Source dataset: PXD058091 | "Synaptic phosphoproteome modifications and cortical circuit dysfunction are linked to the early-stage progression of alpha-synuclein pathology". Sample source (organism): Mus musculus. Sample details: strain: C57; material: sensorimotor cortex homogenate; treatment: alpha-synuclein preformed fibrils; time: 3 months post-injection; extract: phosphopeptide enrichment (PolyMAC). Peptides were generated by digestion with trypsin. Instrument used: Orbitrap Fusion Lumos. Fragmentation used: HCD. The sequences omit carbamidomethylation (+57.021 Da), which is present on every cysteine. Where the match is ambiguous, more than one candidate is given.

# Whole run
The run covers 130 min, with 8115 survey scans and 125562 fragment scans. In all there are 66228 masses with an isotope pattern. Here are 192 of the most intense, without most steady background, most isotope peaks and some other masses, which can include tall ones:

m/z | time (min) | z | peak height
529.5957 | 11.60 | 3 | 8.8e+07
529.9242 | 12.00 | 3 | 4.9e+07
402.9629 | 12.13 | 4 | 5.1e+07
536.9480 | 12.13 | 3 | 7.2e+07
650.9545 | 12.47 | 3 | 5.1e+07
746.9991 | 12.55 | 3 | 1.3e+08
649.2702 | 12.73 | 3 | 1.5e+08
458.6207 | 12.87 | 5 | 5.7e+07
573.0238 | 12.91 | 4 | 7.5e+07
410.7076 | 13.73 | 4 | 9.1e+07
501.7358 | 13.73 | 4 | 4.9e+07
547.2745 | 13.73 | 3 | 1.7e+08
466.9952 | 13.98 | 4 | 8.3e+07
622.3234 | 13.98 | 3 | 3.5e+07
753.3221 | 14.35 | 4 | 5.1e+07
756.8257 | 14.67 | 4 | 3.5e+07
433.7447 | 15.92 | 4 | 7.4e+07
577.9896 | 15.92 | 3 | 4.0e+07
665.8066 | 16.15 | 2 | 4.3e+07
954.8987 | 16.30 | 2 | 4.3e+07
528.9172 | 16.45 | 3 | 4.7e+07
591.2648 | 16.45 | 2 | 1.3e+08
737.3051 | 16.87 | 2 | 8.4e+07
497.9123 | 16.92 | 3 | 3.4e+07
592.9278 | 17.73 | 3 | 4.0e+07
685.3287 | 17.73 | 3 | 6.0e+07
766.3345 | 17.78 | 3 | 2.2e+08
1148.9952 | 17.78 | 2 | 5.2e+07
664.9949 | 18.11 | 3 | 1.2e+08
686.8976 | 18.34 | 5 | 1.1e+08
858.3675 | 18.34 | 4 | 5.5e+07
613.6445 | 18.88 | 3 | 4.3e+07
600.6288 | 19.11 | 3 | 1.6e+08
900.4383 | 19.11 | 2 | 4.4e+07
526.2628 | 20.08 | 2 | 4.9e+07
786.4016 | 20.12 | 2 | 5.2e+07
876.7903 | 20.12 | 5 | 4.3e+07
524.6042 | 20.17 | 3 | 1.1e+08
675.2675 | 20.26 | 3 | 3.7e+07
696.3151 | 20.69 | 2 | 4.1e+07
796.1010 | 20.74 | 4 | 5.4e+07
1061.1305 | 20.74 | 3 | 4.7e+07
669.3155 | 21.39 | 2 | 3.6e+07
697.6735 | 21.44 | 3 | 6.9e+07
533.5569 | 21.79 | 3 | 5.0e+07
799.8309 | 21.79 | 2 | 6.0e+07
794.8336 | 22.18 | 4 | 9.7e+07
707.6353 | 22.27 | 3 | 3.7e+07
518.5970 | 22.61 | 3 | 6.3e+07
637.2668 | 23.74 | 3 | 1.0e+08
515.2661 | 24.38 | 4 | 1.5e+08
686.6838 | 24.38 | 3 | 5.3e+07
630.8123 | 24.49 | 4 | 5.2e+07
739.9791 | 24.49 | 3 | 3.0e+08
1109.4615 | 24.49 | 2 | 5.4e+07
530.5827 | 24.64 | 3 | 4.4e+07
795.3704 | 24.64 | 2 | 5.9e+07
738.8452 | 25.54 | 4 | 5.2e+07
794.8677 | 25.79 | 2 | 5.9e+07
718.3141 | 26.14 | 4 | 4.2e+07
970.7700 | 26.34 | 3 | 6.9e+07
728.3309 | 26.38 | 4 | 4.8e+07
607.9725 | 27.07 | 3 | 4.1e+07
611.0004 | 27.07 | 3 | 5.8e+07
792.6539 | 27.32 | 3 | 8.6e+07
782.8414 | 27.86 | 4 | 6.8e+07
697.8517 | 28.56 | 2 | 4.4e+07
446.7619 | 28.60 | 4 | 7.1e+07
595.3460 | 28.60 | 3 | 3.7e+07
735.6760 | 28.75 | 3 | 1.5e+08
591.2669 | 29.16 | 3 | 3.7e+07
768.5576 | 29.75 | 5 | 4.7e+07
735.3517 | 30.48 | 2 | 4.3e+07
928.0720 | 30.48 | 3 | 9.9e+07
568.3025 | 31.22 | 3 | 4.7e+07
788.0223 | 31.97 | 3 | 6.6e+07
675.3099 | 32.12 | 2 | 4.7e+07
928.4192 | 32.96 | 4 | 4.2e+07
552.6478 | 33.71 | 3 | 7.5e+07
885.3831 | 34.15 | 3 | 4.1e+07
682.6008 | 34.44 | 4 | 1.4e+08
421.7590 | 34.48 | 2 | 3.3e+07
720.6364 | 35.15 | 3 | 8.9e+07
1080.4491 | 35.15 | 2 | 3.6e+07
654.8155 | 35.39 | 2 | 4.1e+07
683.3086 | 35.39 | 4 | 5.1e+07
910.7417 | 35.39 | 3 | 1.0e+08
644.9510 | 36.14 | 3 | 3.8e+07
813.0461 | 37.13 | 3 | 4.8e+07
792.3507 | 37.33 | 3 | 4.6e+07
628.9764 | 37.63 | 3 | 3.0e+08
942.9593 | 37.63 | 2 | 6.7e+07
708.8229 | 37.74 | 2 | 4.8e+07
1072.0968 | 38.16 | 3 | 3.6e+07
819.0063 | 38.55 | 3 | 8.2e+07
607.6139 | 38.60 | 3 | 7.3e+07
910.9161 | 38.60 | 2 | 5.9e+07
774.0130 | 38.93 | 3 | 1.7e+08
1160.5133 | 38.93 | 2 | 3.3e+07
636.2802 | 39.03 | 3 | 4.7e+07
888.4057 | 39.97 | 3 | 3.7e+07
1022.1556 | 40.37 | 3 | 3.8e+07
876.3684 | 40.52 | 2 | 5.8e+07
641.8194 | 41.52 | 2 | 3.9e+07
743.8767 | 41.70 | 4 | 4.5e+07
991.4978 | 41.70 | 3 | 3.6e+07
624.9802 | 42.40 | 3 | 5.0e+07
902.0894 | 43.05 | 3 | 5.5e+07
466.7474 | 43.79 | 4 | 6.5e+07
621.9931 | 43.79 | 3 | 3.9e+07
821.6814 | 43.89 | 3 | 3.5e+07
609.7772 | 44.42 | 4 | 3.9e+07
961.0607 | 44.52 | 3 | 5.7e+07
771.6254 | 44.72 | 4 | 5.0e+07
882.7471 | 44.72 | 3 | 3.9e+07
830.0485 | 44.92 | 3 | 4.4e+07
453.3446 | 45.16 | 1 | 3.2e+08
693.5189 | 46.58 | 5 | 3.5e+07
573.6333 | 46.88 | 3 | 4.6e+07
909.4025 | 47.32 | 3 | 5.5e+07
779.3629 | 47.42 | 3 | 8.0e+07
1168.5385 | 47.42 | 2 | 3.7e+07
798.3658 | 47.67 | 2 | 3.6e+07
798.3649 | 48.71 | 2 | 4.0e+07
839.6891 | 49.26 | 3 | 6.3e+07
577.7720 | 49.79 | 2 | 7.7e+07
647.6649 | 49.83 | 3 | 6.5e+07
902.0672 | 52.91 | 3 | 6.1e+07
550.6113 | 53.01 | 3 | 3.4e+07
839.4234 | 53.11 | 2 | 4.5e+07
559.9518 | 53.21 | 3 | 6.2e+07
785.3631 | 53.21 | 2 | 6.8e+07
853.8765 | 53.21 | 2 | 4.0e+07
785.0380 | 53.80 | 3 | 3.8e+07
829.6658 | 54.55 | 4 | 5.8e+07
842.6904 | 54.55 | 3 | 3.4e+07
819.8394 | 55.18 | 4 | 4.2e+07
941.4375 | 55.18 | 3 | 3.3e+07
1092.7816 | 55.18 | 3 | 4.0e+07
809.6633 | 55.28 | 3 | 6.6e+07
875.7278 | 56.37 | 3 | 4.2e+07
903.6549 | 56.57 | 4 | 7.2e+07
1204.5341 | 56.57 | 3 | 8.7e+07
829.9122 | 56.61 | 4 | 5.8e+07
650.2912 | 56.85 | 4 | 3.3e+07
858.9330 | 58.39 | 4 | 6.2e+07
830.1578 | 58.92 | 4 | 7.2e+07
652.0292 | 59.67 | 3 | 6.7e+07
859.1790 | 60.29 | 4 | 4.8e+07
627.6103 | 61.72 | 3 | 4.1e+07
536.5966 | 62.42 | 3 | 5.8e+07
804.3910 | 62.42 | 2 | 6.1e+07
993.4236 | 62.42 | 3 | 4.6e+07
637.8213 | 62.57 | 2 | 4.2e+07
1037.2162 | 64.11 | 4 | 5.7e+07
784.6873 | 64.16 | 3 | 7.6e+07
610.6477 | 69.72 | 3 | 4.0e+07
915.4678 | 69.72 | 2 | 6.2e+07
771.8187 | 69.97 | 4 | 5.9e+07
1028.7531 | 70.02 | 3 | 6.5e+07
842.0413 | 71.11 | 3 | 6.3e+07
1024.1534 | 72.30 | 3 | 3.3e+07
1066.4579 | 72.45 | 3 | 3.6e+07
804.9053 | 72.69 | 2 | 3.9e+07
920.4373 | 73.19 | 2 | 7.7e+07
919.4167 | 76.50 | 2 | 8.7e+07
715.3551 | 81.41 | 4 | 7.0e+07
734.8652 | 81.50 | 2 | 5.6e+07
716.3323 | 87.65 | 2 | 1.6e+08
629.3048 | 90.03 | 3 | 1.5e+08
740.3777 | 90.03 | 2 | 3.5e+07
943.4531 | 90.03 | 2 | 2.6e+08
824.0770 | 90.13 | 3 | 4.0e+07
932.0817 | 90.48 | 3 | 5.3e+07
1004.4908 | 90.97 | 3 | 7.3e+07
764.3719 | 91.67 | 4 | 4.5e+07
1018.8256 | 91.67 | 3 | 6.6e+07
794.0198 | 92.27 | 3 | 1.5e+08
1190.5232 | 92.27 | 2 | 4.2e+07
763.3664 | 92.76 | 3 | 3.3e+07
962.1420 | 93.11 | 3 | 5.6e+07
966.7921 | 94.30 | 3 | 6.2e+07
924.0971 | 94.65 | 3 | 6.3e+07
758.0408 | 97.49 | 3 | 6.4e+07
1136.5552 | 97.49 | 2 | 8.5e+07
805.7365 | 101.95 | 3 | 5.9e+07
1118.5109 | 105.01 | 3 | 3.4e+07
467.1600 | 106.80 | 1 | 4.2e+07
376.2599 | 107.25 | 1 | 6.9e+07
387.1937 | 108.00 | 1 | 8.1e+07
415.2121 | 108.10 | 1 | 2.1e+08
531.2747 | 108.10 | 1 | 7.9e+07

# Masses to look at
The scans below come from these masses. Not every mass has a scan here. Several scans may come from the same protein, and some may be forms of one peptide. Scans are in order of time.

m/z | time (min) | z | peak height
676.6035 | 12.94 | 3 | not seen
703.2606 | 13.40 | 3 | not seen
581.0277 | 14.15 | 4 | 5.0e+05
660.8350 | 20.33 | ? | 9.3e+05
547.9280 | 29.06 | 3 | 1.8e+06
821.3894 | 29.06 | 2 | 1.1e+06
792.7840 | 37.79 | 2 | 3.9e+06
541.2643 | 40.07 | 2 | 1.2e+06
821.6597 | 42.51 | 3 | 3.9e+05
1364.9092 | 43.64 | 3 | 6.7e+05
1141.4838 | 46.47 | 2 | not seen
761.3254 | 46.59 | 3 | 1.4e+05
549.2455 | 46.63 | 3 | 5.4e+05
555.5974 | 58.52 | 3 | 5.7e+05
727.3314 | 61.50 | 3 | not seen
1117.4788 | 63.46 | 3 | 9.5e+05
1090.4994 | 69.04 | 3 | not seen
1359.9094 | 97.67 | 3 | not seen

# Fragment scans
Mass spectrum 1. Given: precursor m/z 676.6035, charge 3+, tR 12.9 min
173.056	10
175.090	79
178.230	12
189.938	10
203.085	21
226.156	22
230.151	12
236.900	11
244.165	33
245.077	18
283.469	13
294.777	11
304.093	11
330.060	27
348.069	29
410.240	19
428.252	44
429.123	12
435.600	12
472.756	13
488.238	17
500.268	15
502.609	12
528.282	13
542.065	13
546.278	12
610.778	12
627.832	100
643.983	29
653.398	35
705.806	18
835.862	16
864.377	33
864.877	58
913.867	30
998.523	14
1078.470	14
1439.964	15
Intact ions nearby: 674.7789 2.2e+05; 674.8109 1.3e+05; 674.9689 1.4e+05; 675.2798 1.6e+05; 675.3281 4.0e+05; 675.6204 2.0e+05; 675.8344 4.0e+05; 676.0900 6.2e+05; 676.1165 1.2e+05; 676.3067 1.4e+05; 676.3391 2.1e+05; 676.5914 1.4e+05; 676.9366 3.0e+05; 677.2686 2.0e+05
Putative IDs:
1) AMGDEDS[Phospho]DESGGGSPKPSPK [50%]
2) AMGDEDSDESGGGS[Phospho]PKPSPK [35%]
3) AMGDEDSDES[Phospho]GGGSPKPSPK [5%]
Positional isomers that this scan does not fully resolve.
Protein: Disks large-associated protein 4 (Dlgap4, B1AZP2)
Interpreted peaks, taking the likeliest candidate: 175.090 a2, 203.085 b2, 226.156 y2-H2O, 244.165 y2, 410.240 y4-H2O, 428.252 y4, 653.398 y6, 835.862 y17-H3PO4^2, 864.377 y18-H3PO4^2, 864.877 y18-H3PO4^2 13C, 998.523 y11

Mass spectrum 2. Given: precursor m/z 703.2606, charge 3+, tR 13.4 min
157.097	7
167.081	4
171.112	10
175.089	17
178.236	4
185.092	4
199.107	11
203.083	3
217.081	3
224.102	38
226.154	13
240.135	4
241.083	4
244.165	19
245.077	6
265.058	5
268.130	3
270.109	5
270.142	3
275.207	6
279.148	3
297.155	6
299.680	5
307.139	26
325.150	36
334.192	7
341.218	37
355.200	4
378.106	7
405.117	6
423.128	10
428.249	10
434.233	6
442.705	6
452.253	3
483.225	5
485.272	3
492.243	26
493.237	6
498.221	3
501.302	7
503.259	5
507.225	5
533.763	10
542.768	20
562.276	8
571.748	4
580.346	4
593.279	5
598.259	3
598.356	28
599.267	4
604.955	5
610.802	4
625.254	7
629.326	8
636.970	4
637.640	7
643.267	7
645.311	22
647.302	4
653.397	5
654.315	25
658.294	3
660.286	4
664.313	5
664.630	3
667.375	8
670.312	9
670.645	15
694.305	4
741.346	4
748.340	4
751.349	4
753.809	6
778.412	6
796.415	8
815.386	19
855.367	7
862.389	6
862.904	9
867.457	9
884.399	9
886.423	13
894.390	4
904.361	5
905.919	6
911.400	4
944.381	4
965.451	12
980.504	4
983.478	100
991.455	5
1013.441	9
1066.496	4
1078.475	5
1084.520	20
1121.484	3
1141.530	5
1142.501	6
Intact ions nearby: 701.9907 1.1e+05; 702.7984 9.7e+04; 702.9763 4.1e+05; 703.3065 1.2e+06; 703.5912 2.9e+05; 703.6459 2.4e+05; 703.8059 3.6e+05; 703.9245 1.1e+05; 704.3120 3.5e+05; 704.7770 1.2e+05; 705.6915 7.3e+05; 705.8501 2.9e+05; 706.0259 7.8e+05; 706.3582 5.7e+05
Putative IDs:
1) AMGDEDS[Phospho]DESGGGS[Phospho]PKPSPK [65%]
2) AMGDEDSDES[Phospho]GGGS[Phospho]PKPSPK [20%]
Positional isomers that this scan does not fully resolve.
Protein: Disks large-associated protein 4 (Dlgap4, B1AZP2)
Interpreted peaks, taking the likeliest candidate: 157.097 y3-H2O^2, 175.089 a2, 203.083 b2, 226.154 y2-H2O, 244.165 y2, 428.249 y4, 653.397 y6, 753.809 y15-H3PO4^2, 904.361 y18-H3PO4^2, 980.504 y11-H3PO4, 991.455 y10, 1078.475 y11

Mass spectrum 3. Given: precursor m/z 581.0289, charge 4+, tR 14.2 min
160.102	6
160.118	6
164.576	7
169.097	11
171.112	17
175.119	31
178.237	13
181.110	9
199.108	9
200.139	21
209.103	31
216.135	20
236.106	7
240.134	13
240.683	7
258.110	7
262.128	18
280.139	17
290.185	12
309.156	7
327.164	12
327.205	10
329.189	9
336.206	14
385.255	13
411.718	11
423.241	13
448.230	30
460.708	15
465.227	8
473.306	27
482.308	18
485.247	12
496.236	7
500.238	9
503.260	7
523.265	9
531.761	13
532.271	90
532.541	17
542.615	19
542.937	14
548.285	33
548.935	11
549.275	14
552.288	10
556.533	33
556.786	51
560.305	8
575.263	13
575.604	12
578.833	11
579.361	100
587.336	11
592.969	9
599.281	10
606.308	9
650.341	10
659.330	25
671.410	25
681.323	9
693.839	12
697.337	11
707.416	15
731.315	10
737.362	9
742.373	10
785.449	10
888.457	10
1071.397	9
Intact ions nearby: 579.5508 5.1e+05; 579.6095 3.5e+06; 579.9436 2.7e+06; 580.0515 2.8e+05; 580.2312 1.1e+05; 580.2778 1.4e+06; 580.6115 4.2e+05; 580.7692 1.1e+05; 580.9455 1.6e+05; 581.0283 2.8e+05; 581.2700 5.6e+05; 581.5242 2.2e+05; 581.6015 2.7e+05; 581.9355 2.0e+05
Putative IDs:
1) HAAPAPSAKS[Phospho]S[Phospho]PSKHQPPPIR [40%]
2) HAAPAPS[Phospho]AKSS[Phospho]PSKHQPPPIR [30%]
3) HAAPAPS[Phospho]AKS[Phospho]SPSKHQPPPIR [10%]
Positional isomers that this scan does not fully resolve.
Protein: Dihydropyrimidinase-related protein 1 (Crmp1, P97427)
Interpreted peaks, taking the likeliest candidate: 175.119 y1, 181.110 a2, 209.103 b2, 240.134 AAP internal, 262.128 b3-H2O, 280.139 b3, 290.185 y5^2, 327.164 APSA internal, 385.255 y3, 448.230 b5, 482.308 y4, 556.533 parent-H3PO4^4, 556.786 parent-H3PO4^4 13C, 578.833 y10^2, 579.361 y5, 681.323 y18^3, 707.416 y6, 888.457 y16-H3PO4^2

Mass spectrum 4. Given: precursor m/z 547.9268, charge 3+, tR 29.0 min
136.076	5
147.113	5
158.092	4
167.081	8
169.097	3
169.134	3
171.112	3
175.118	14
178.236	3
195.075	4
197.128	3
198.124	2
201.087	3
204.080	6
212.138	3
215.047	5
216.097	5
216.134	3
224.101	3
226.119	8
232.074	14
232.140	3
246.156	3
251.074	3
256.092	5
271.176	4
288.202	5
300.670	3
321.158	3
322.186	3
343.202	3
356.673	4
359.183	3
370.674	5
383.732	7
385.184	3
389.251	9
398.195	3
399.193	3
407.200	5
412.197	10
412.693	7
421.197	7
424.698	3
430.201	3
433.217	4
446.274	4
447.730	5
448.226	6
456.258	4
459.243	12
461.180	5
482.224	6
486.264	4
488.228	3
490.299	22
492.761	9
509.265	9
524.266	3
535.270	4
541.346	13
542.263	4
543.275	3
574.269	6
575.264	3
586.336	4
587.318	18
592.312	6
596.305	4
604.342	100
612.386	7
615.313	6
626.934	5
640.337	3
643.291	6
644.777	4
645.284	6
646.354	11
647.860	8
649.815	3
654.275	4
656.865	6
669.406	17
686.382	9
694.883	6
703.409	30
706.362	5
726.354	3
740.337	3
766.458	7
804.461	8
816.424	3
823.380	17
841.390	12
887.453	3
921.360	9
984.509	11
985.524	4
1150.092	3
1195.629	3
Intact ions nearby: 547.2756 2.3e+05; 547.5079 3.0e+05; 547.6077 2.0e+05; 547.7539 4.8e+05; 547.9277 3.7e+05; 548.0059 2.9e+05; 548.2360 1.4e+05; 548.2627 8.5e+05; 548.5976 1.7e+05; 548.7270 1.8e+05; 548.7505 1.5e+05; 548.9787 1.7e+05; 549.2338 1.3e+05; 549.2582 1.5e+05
Putative IDs:
1) ACKVDS[Phospho]PTVNTTLR [99%]
Protein: Kinesin light chain (Klc2, Q91YS4)
Interpreted peaks: 158.092 y1-NH3, 175.118 y1, 204.080 a2, 216.097 NT internal, 232.074 b2, 271.176 y2-NH3, 288.202 y2, 343.202 y6-H2O^2, 370.674 b7-H3PO4^2, 389.251 y3, 421.197 b8-H3PO4^2, 459.243 b4, 461.180 b8-H2O^2, 490.299 y4, 543.275 y10-H3PO4^2, 574.269 b5, 586.336 y5-H2O, 587.318 y5-NH3, 604.342 y5, 643.291 b6-H3PO4, 656.865 y12-H3PO4^2, 686.382 y6-NH3, 703.409 y6, 740.337 b7-H3PO4, 804.461 y7, 841.390 b8-H3PO4, 921.360 b8-H2O

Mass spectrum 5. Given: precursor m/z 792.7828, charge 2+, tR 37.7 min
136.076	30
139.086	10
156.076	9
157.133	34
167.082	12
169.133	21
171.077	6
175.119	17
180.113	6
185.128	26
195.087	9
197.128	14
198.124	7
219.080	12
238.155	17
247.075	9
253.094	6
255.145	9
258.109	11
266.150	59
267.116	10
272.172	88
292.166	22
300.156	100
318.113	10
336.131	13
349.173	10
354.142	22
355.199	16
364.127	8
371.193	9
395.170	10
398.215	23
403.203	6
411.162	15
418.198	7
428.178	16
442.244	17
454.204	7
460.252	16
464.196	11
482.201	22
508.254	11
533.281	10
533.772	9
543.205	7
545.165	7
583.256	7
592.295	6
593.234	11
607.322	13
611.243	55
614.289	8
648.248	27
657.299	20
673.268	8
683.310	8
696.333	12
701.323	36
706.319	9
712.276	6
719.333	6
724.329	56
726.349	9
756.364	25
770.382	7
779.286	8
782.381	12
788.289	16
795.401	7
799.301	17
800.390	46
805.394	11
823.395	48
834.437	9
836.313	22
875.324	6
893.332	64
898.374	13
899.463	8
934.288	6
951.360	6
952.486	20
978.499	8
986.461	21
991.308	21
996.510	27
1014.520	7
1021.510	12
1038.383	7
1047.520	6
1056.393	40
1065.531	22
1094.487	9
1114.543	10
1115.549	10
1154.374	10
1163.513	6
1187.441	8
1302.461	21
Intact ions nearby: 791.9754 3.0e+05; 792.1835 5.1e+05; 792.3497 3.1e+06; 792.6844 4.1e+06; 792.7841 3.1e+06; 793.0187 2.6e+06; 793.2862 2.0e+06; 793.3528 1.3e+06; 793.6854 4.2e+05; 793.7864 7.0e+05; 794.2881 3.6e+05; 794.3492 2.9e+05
Putative IDs:
1) LADMYGGMDS[Phospho]DKDS [95%]
2) LADMYGGMDSDKDS[Phospho] [5%]
Positional isomers that this scan does not fully resolve.
Protein: Cadherin-6 (Cdh6, P97326)
Interpreted peaks, taking the likeliest candidate: 136.076 immonium Y, 157.133 a2, 185.128 b2, 300.156 b3, 318.113 ADM internal, 349.173 y3, 464.196 y4, 648.248 y6-H3PO4, 779.286 y7-H3PO4, 836.313 y8-H3PO4, 893.332 y9-H3PO4, 934.288 y8, 991.308 y9, 1056.393 y10-H3PO4, 1154.374 y10, 1187.441 y11-H3PO4, 1302.461 y12-H3PO4

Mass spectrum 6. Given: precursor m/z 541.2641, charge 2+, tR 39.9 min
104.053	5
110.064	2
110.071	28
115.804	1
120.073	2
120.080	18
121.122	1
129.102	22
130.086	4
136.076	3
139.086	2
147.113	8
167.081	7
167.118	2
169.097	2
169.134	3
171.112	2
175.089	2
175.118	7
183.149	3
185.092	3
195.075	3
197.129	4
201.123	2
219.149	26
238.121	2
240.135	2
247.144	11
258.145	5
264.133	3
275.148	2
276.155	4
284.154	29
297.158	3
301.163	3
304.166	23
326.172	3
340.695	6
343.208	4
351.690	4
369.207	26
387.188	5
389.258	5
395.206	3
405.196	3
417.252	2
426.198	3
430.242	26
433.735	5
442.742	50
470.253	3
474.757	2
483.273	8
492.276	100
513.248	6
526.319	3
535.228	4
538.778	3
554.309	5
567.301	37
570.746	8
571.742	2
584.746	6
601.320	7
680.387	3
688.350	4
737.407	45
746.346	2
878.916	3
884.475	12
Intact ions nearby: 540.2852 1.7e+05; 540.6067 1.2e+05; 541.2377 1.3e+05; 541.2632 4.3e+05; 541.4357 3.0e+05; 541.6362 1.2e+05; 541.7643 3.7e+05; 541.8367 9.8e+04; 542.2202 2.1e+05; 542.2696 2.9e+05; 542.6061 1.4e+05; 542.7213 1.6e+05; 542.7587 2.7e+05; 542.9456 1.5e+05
Putative IDs:
1) VFGLHSVS[Phospho]R [65%]
2) VFGLHS[Phospho]VSR [35%]
Positional isomers that this scan does not fully resolve.
Protein: Dihydropyrimidinase-related protein 1 (Crmp1, P97427)
Interpreted peaks, taking the likeliest candidate: 110.071 immonium H, 120.080 immonium F, 171.112 GL internal, 175.118 y1, 219.149 a2, 247.144 b2, 284.154 y5-H3PO4^2, 304.166 b3, 340.695 y6-H3PO4^2, 343.208 y3-H3PO4, 369.207 y7-H3PO4^2, 389.258 a4, 395.206 GLHS internal, 417.252 b4, 430.242 y4-H3PO4, 442.742 y8-H3PO4^2, 492.276 parent-H3PO4^2, 554.309 b5, 567.301 y5-H3PO4, 680.387 y6-H3PO4, 737.407 y7-H3PO4, 884.475 y8-H3PO4

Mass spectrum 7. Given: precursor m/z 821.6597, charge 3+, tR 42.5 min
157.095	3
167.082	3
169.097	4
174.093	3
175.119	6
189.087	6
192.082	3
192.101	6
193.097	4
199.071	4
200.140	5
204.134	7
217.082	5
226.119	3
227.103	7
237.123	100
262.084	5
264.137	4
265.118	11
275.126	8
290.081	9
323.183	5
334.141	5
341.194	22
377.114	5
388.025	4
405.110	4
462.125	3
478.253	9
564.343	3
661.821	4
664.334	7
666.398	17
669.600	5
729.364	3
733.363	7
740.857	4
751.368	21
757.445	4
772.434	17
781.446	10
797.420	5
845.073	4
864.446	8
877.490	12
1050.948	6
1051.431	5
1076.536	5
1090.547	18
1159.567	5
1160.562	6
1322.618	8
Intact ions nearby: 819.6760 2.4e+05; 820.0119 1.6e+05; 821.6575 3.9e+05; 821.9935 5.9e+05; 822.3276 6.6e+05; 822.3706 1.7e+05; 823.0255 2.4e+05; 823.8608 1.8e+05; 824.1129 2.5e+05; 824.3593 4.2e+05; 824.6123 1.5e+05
Putative IDs:
1) TYSECEDGTYS[Phospho]PEISWHHGK [99%]
Protein: Phosphatidylserine synthase 1 (Ptdss1, Q99LH2)
Interpreted peaks: 189.087 SE-CO internal, 199.071 SE-H2O internal, 204.134 y2, 217.082 SE internal, 227.103 PE internal, 237.123 a2, 262.084 EC-CO internal, 265.118 b2, 275.126 HH internal, 290.081 EC internal, 323.183 y3-H2O, 334.141 b3-H2O, 341.194 y3, 377.114 SEC internal, 405.110 CED internal, 478.253 y4, 661.821 y11-H3PO4^2, 664.334 y5, 733.363 y6-H2O, 740.857 y13-H3PO4^2, 751.368 y6, 864.446 y7, 1050.948 y18-H3PO4^2, 1090.547 y9, 1159.567 y10-H3PO4, 1160.562 y10-H3PO4 13C, 1322.618 y11-H3PO4

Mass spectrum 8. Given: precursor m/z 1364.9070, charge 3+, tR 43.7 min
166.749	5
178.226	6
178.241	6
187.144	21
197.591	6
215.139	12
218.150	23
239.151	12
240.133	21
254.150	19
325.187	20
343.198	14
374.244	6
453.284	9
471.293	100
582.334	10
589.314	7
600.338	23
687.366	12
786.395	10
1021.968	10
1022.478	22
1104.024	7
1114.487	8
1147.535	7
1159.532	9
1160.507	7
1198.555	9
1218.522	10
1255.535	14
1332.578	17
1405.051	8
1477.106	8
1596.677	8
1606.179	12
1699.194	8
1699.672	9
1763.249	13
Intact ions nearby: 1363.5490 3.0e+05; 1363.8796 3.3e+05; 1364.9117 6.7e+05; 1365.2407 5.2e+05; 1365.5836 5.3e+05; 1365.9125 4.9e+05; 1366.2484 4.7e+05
Putative IDs:
1) TLQKEADEEDS[Phospho]DEETSYPERSEQEEELESEPGVAK [30%]
2) TLQKEADEEDSDEETS[Phospho]YPERSEQEEELESEPGVAK [25%]
3) TLQKEADEEDSDEET[Phospho]SYPERSEQEEELESEPGVAK [15%]
4) TLQKEADEEDSDEETSYPERS[Phospho]EQEEELESEPGVAK [10%]
Positional isomers that this scan does not fully resolve.
Protein: Mitochondrial transcription rescue factor 1 (Mtres1, Q9CQF4), if the peptide is right
Interpreted peaks, taking the likeliest candidate: 187.144 a2, 215.139 b2, 218.150 y2, 254.150 PGV internal, 325.187 b3-H2O, 343.198 b3, 374.244 y4, 453.284 b4-H2O, 471.293 b4, 582.334 b5-H2O, 600.338 b5, 687.366 y7, 786.395 b7, 1021.968 y18^2, 1022.478 y18^2 13C, 1159.532 b10

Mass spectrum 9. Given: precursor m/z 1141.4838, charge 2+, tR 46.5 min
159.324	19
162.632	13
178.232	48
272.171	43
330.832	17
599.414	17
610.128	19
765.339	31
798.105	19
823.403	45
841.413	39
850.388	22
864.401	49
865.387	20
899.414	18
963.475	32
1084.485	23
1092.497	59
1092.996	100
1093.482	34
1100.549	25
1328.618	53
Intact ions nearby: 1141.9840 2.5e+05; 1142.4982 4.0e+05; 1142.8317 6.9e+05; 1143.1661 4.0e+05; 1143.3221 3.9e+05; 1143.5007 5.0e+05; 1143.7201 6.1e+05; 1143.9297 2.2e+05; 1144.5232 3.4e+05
Putative IDs:
1) TSDLSPEGS[Phospho]PMHVVCSQQSR [25%]
2) T[Phospho]SDLSPEGSPMHVVCSQQSR [15%]
3) TS[Phospho]DLSPEGSPMHVVCSQQSR [10%]
4) TSDLS[Phospho]PEGSPMHVVCSQQSR [10%]
Positional isomers that this scan does not fully resolve.
Protein: Protein-associating with the carboxyl-terminal domain of ezrin (Scyl3, Q9DBQ7), if the peptide is right
Interpreted peaks, taking the likeliest candidate: 765.339 y6, 864.401 y7, 963.475 y8, 1092.497 parent-H3PO4^2, 1092.996 parent-H3PO4^2 13C, 1328.618 y11

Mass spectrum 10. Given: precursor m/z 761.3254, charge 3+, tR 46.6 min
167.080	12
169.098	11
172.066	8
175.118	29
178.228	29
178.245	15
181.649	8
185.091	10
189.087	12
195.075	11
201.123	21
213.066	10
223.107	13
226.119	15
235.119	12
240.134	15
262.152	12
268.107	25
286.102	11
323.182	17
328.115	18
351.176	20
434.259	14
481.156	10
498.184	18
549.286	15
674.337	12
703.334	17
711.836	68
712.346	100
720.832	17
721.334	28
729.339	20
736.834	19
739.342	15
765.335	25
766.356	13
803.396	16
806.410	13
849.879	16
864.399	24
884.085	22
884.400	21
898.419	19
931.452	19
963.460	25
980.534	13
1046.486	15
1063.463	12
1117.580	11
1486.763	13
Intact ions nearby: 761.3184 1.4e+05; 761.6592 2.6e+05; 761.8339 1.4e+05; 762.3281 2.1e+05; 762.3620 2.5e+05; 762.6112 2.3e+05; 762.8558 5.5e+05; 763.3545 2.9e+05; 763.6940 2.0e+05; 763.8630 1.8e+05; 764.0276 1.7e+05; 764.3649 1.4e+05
Putative IDs:
1) TSDLS[Phospho]PEGSPMHVVCSQQSR [85%]
Protein: Protein-associating with the carboxyl-terminal domain of ezrin (Scyl3, Q9DBQ7)
Interpreted peaks: 175.118 y1, 189.087 b2, 262.152 y2, 286.102 b3-H2O, 736.834 y13^2, 765.335 y6, 849.879 y15^2, 864.399 y7, 884.400 y16-H3PO4^2, 963.460 y8

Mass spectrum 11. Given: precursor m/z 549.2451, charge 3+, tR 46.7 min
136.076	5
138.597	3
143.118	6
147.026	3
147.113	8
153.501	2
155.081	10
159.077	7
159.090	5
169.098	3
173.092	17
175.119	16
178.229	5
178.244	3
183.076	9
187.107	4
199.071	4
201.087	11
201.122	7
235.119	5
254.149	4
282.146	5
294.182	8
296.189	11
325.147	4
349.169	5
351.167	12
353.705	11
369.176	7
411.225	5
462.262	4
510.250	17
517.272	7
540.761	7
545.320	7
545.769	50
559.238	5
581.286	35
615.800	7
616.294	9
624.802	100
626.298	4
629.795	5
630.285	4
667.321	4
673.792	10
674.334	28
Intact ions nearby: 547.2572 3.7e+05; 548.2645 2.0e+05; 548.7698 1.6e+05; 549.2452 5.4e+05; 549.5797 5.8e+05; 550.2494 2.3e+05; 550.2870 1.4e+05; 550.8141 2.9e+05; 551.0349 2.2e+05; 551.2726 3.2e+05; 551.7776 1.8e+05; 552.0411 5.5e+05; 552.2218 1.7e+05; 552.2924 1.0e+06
Putative IDs:
1) EAVSAAS[Phospho]EDDIFRR [99%]
Protein: Voltage-dependent L-type calcium channel subunit alpha-1C (Cacna1c, Q01815)
Interpreted peaks: 159.077 SA internal, 169.098 VS-H2O internal, 173.092 a2, 175.119 y1, 183.076 b2-H2O, 187.107 VS internal, 201.087 b2, 282.146 b3-H2O, 296.189 y4^2, 353.705 y5^2, 369.176 b4-H2O, 411.225 y6^2, 510.250 y8-H3PO4^2, 545.769 y9-H3PO4^2, 559.238 y8^2, 581.286 y10-H3PO4^2, 624.802 y11-H3PO4^2, 630.285 y10^2, 673.792 y11^2, 674.334 y12-H3PO4^2

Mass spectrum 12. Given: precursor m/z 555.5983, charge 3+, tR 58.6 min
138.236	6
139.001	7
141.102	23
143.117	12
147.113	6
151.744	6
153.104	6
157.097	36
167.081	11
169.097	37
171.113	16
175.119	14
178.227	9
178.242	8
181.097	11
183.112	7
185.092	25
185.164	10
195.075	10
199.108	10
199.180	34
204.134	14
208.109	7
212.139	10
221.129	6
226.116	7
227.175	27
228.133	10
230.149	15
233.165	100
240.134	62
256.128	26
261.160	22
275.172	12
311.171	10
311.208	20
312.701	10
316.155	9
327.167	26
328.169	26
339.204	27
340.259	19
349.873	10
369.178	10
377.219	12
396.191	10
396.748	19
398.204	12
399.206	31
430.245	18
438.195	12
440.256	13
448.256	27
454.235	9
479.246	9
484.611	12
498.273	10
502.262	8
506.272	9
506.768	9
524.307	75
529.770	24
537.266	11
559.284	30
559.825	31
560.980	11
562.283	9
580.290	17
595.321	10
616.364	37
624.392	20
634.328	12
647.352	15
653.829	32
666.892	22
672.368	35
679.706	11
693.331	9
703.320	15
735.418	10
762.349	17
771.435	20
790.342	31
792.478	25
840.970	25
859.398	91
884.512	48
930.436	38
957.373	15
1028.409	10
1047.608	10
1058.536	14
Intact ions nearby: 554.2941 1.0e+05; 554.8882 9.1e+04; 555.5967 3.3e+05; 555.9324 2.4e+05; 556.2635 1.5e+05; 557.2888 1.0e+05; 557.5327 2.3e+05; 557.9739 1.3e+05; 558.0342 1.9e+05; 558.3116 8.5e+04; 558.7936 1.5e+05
Putative IDs:
1) LFFTKAPS[Phospho]MEGTAGK [99%]
Protein: Disks large-associated protein 4 (Dlgap4, B1AZP2)
Interpreted peaks: 147.113 y1, 204.134 y2, 233.165 a2, 261.160 b2, 275.172 y3, 377.219 FTK internal, 396.191 FFT internal, 448.256 FTKA internal, 529.770 y11-H3PO4^2, 562.283 y6, 580.290 y12-H3PO4^2, 653.829 y13-H3PO4^2, 693.331 y7, 762.349 y8-H3PO4, 859.398 y9-H3PO4, 930.436 y10-H3PO4, 957.373 y9, 1028.409 y10, 1058.536 y11-H3PO4

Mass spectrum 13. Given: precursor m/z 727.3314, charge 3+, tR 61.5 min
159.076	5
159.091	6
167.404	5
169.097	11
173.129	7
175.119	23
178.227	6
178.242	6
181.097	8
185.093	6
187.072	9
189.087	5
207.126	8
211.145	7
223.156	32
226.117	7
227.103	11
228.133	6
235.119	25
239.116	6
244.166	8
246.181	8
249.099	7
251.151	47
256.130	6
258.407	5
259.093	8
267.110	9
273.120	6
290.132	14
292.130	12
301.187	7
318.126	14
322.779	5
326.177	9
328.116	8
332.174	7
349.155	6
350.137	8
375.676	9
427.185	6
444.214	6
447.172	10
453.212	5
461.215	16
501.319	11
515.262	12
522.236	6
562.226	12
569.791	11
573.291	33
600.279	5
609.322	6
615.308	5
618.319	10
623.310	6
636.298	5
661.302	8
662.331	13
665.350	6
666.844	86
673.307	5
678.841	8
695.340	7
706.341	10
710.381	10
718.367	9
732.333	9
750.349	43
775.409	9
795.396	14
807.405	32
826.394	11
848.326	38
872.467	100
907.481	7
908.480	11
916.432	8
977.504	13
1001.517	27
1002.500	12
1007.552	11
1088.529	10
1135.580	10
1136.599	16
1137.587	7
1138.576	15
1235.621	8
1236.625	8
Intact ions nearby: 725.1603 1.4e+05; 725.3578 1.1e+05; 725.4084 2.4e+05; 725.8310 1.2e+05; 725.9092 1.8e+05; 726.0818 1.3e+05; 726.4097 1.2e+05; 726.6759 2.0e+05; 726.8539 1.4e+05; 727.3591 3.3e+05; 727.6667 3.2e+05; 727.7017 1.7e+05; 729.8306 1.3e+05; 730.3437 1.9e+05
Putative IDs:
1) HLSDS[Phospho]LDPPHEPLFAGPDR [90%]
2) HLS[Phospho]DSLDPPHEPLFAGPDR [10%]
Positional isomers that this scan does not fully resolve.
Protein: Disks large-associated protein 4 (Dlgap4, B1AZP2)
Interpreted peaks, taking the likeliest candidate: 175.119 y1, 207.126 PH-CO internal, 211.145 PL internal, 223.156 a2, 227.103 EP internal, 235.119 PH internal, 239.116 HE-CO internal, 249.099 HE-H2O internal, 251.151 b2, 267.110 HE internal, 273.120 y2-NH3, 332.174 PPH internal, 375.676 b7-H3PO4^2, 453.212 b4, 461.215 PPHE internal, 515.262 y5, 522.236 b5-H3PO4, 569.791 y10^2, 609.322 y11-H2O^2, 618.319 y11^2, 662.331 y6, 666.844 y12^2, 750.349 b7-H3PO4, 775.409 y7, 848.326 b7, 872.467 y8, 916.432 y17-H3PO4^2, 1001.517 y9, 1138.576 y10, 1235.621 y11, 1236.625 y11 13C

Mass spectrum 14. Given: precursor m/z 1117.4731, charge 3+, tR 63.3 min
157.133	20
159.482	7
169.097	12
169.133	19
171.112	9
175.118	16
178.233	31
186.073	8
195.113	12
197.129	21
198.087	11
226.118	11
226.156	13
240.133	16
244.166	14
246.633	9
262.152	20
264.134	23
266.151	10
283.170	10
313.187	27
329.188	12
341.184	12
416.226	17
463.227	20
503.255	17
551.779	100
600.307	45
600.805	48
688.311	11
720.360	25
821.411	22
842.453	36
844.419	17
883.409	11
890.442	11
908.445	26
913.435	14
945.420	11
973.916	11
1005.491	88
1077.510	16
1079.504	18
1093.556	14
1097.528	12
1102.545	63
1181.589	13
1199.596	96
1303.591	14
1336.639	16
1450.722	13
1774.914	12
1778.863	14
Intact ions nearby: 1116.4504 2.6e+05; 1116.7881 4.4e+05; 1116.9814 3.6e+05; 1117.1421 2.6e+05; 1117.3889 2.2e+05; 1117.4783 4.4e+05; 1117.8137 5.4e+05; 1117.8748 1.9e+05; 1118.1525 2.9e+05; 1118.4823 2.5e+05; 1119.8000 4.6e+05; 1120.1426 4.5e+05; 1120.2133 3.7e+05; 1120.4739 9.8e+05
Putative IDs:
1) AIQAGCSQEEDSVSLQS[Phospho]LS[Phospho]PPPSTGSLSNSR selected as M+1 [25%]
2) AIQAGCSQEEDS[Phospho]VSLQSLS[Phospho]PPPSTGSLSNSR selected as M+1 [15%]
3) AIQAGCSQEEDSVS[Phospho]LQSLS[Phospho]PPPSTGSLSNSR selected as M+1 [15%]
4) AIQAGCSQEEDS[Phospho]VSLQS[Phospho]LSPPPSTGSLSNSR selected as M+1 [15%]
Positional isomers that this scan does not fully resolve.
Protein: Disks large-associated protein 4 (Dlgap4, B1AZP2), if the peptide is right
Interpreted peaks, taking the likeliest candidate: 157.133 a2, 175.118 y1, 195.113 PP internal, 262.152 y2, 313.187 b3, 463.227 y4, 503.255 y10^2, 551.779 y11^2, 600.307 y12^2, 600.805 y12^2 13C, 688.311 b7, 720.360 y7, 821.411 y8, 890.442 y9-H2O, 908.445 y9, 945.420 b9, 1005.491 y10, 1102.545 y11, 1181.589 y12-H2O, 1199.596 y12

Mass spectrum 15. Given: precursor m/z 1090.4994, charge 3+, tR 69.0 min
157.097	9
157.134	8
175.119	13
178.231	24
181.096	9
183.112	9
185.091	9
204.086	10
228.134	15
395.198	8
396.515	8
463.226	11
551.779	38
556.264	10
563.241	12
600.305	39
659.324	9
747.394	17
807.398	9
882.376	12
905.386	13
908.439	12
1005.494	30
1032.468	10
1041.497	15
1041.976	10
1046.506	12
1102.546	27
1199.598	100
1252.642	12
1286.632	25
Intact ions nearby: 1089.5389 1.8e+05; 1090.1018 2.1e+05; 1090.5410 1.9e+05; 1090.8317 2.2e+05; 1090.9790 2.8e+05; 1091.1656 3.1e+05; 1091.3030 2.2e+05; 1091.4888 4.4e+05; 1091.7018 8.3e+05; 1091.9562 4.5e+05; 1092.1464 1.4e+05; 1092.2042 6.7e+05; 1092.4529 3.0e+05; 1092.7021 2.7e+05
Putative IDs:
1) AIQAGCSQEEDSVSLQS[Phospho]LSPPPSTGSLSNSR [15%]
2) AIQAGCS[Phospho]QEEDSVSLQSLSPPPSTGSLSNSR [15%]
3) AIQAGCSQEEDSVS[Phospho]LQSLSPPPSTGSLSNSR [15%]
4) AIQAGCSQEEDS[Phospho]VSLQSLSPPPSTGSLSNSR [15%]
Positional isomers that this scan does not fully resolve.
Protein: Disks large-associated protein 4 (Dlgap4, B1AZP2), if the peptide is right
Interpreted peaks, taking the likeliest candidate: 157.097 SP-CO internal, 157.134 a2, 175.119 y1, 185.091 SP internal, 463.226 y4, 551.779 y11^2, 600.305 y12^2, 908.439 y9, 1005.494 y10, 1102.546 y11, 1199.598 y12, 1286.632 y13

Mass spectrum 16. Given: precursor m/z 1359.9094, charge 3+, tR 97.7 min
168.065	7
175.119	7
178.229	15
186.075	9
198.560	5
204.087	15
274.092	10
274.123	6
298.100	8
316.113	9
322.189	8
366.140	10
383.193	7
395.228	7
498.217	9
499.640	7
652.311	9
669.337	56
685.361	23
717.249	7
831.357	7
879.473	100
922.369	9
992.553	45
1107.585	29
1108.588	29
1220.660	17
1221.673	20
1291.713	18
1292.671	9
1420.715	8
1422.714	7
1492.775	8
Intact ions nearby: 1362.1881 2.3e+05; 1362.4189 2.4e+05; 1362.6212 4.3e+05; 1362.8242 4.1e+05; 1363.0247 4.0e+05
Putative IDs:
1) EADLSDQYEAACESACSEAESTT[Phospho]AEALDLPLPSYFR selected as M+1 [15%]
2) EADLSDQYEAACESACSEAES[Phospho]TTAEALDLPLPSYFR selected as M+1 [15%]
3) EADLSDQYEAACES[Phospho]ACSEAESTTAEALDLPLPSYFR selected as M+1 [10%]
4) EADLSDQYEAACESACS[Phospho]EAESTTAEALDLPLPSYFR selected as M+1 [10%]
Positional isomers that this scan does not fully resolve.
Protein: Disks large-associated protein 4 (Dlgap4, B1AZP2), if the peptide is right
Interpreted peaks, taking the likeliest candidate: 175.119 y1, 298.100 b3-H2O, 316.113 b3, 322.189 y2, 383.193 y6-NH3^2, 395.228 PLPS internal, 498.217 b5-H2O, 652.311 y5-NH3, 669.337 y5, 879.473 y7, 922.369 b8, 992.553 y8, 1107.585 y9, 1108.588 y9 13C, 1220.660 y10, 1221.673 y10 13C, 1291.713 y11

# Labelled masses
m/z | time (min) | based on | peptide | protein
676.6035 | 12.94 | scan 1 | AMGDEDS[Phospho]DESGGGSPKPSPK (site uncertain) | Dlgap4
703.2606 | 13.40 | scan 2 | AMGDEDS[Phospho]DESGGGS[Phospho]PKPSPK (site uncertain) | Dlgap4
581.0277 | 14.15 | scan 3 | HAAPAPSAKS[Phospho]S[Phospho]PSKHQPPPIR (site uncertain) | Crmp1
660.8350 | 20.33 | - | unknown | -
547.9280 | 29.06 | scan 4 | ACKVDS[Phospho]PTVNTTLR | Klc2
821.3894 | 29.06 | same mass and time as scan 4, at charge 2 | ACKVDS[Phospho]PTVNTTLR | Klc2
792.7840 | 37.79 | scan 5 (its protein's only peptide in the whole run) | LADMYGGMDS[Phospho]DKDS (site uncertain) | Cdh6 (rests on one peptide)
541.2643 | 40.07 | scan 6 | VFGLHSVS[Phospho]R (site uncertain) | Crmp1
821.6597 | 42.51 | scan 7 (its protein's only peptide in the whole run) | TYSECEDGTYS[Phospho]PEISWHHGK | Ptdss1 (rests on one peptide)
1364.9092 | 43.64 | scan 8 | TLQKEADEEDS[Phospho]DEETSYPERSEQEEELESEPGVAK (only a guess) | Mtres1, if the peptide is right
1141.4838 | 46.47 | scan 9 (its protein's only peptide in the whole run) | TSDLSPEGS[Phospho]PMHVVCSQQSR (only a guess) | Scyl3, if the peptide is right (rests on one peptide)
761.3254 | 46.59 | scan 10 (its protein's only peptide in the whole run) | TSDLS[Phospho]PEGSPMHVVCSQQSR | Scyl3 (rests on one peptide)
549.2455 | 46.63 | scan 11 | EAVSAAS[Phospho]EDDIFRR | Cacna1c
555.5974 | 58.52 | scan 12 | LFFTKAPS[Phospho]MEGTAGK | Dlgap4
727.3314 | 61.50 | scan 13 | HLSDS[Phospho]LDPPHEPLFAGPDR (site uncertain) | Dlgap4
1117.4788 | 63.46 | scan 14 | AIQAGCSQEEDSVSLQS[Phospho]LS[Phospho]PPPSTGSLSNSR selected as M+1 (only a guess) | Dlgap4, if the peptide is right
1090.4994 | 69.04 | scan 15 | AIQAGCSQEEDSVSLQS[Phospho]LSPPPSTGSLSNSR (only a guess) | Dlgap4, if the peptide is right
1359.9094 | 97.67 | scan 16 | EADLSDQYEAACESACSEAESTT[Phospho]AEALDLPLPSYFR selected as M+1 (only a guess) | Dlgap4, if the peptide is right

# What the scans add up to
- Scans 1, 2, 12 and 13: 3 peptides of Disks large-associated protein 4 (Dlgap4, B1AZP2). These scans cover residues 11-29, 149-163 and 371-390 of its 992 residues. Scans 14, 15 and 16 may belong here too.
- Scans 3 and 6: 2 peptides of Dihydropyrimidinase-related protein 1 (Crmp1, P97427). These scans cover residues 488-496 and 512-532 of its 572 residues.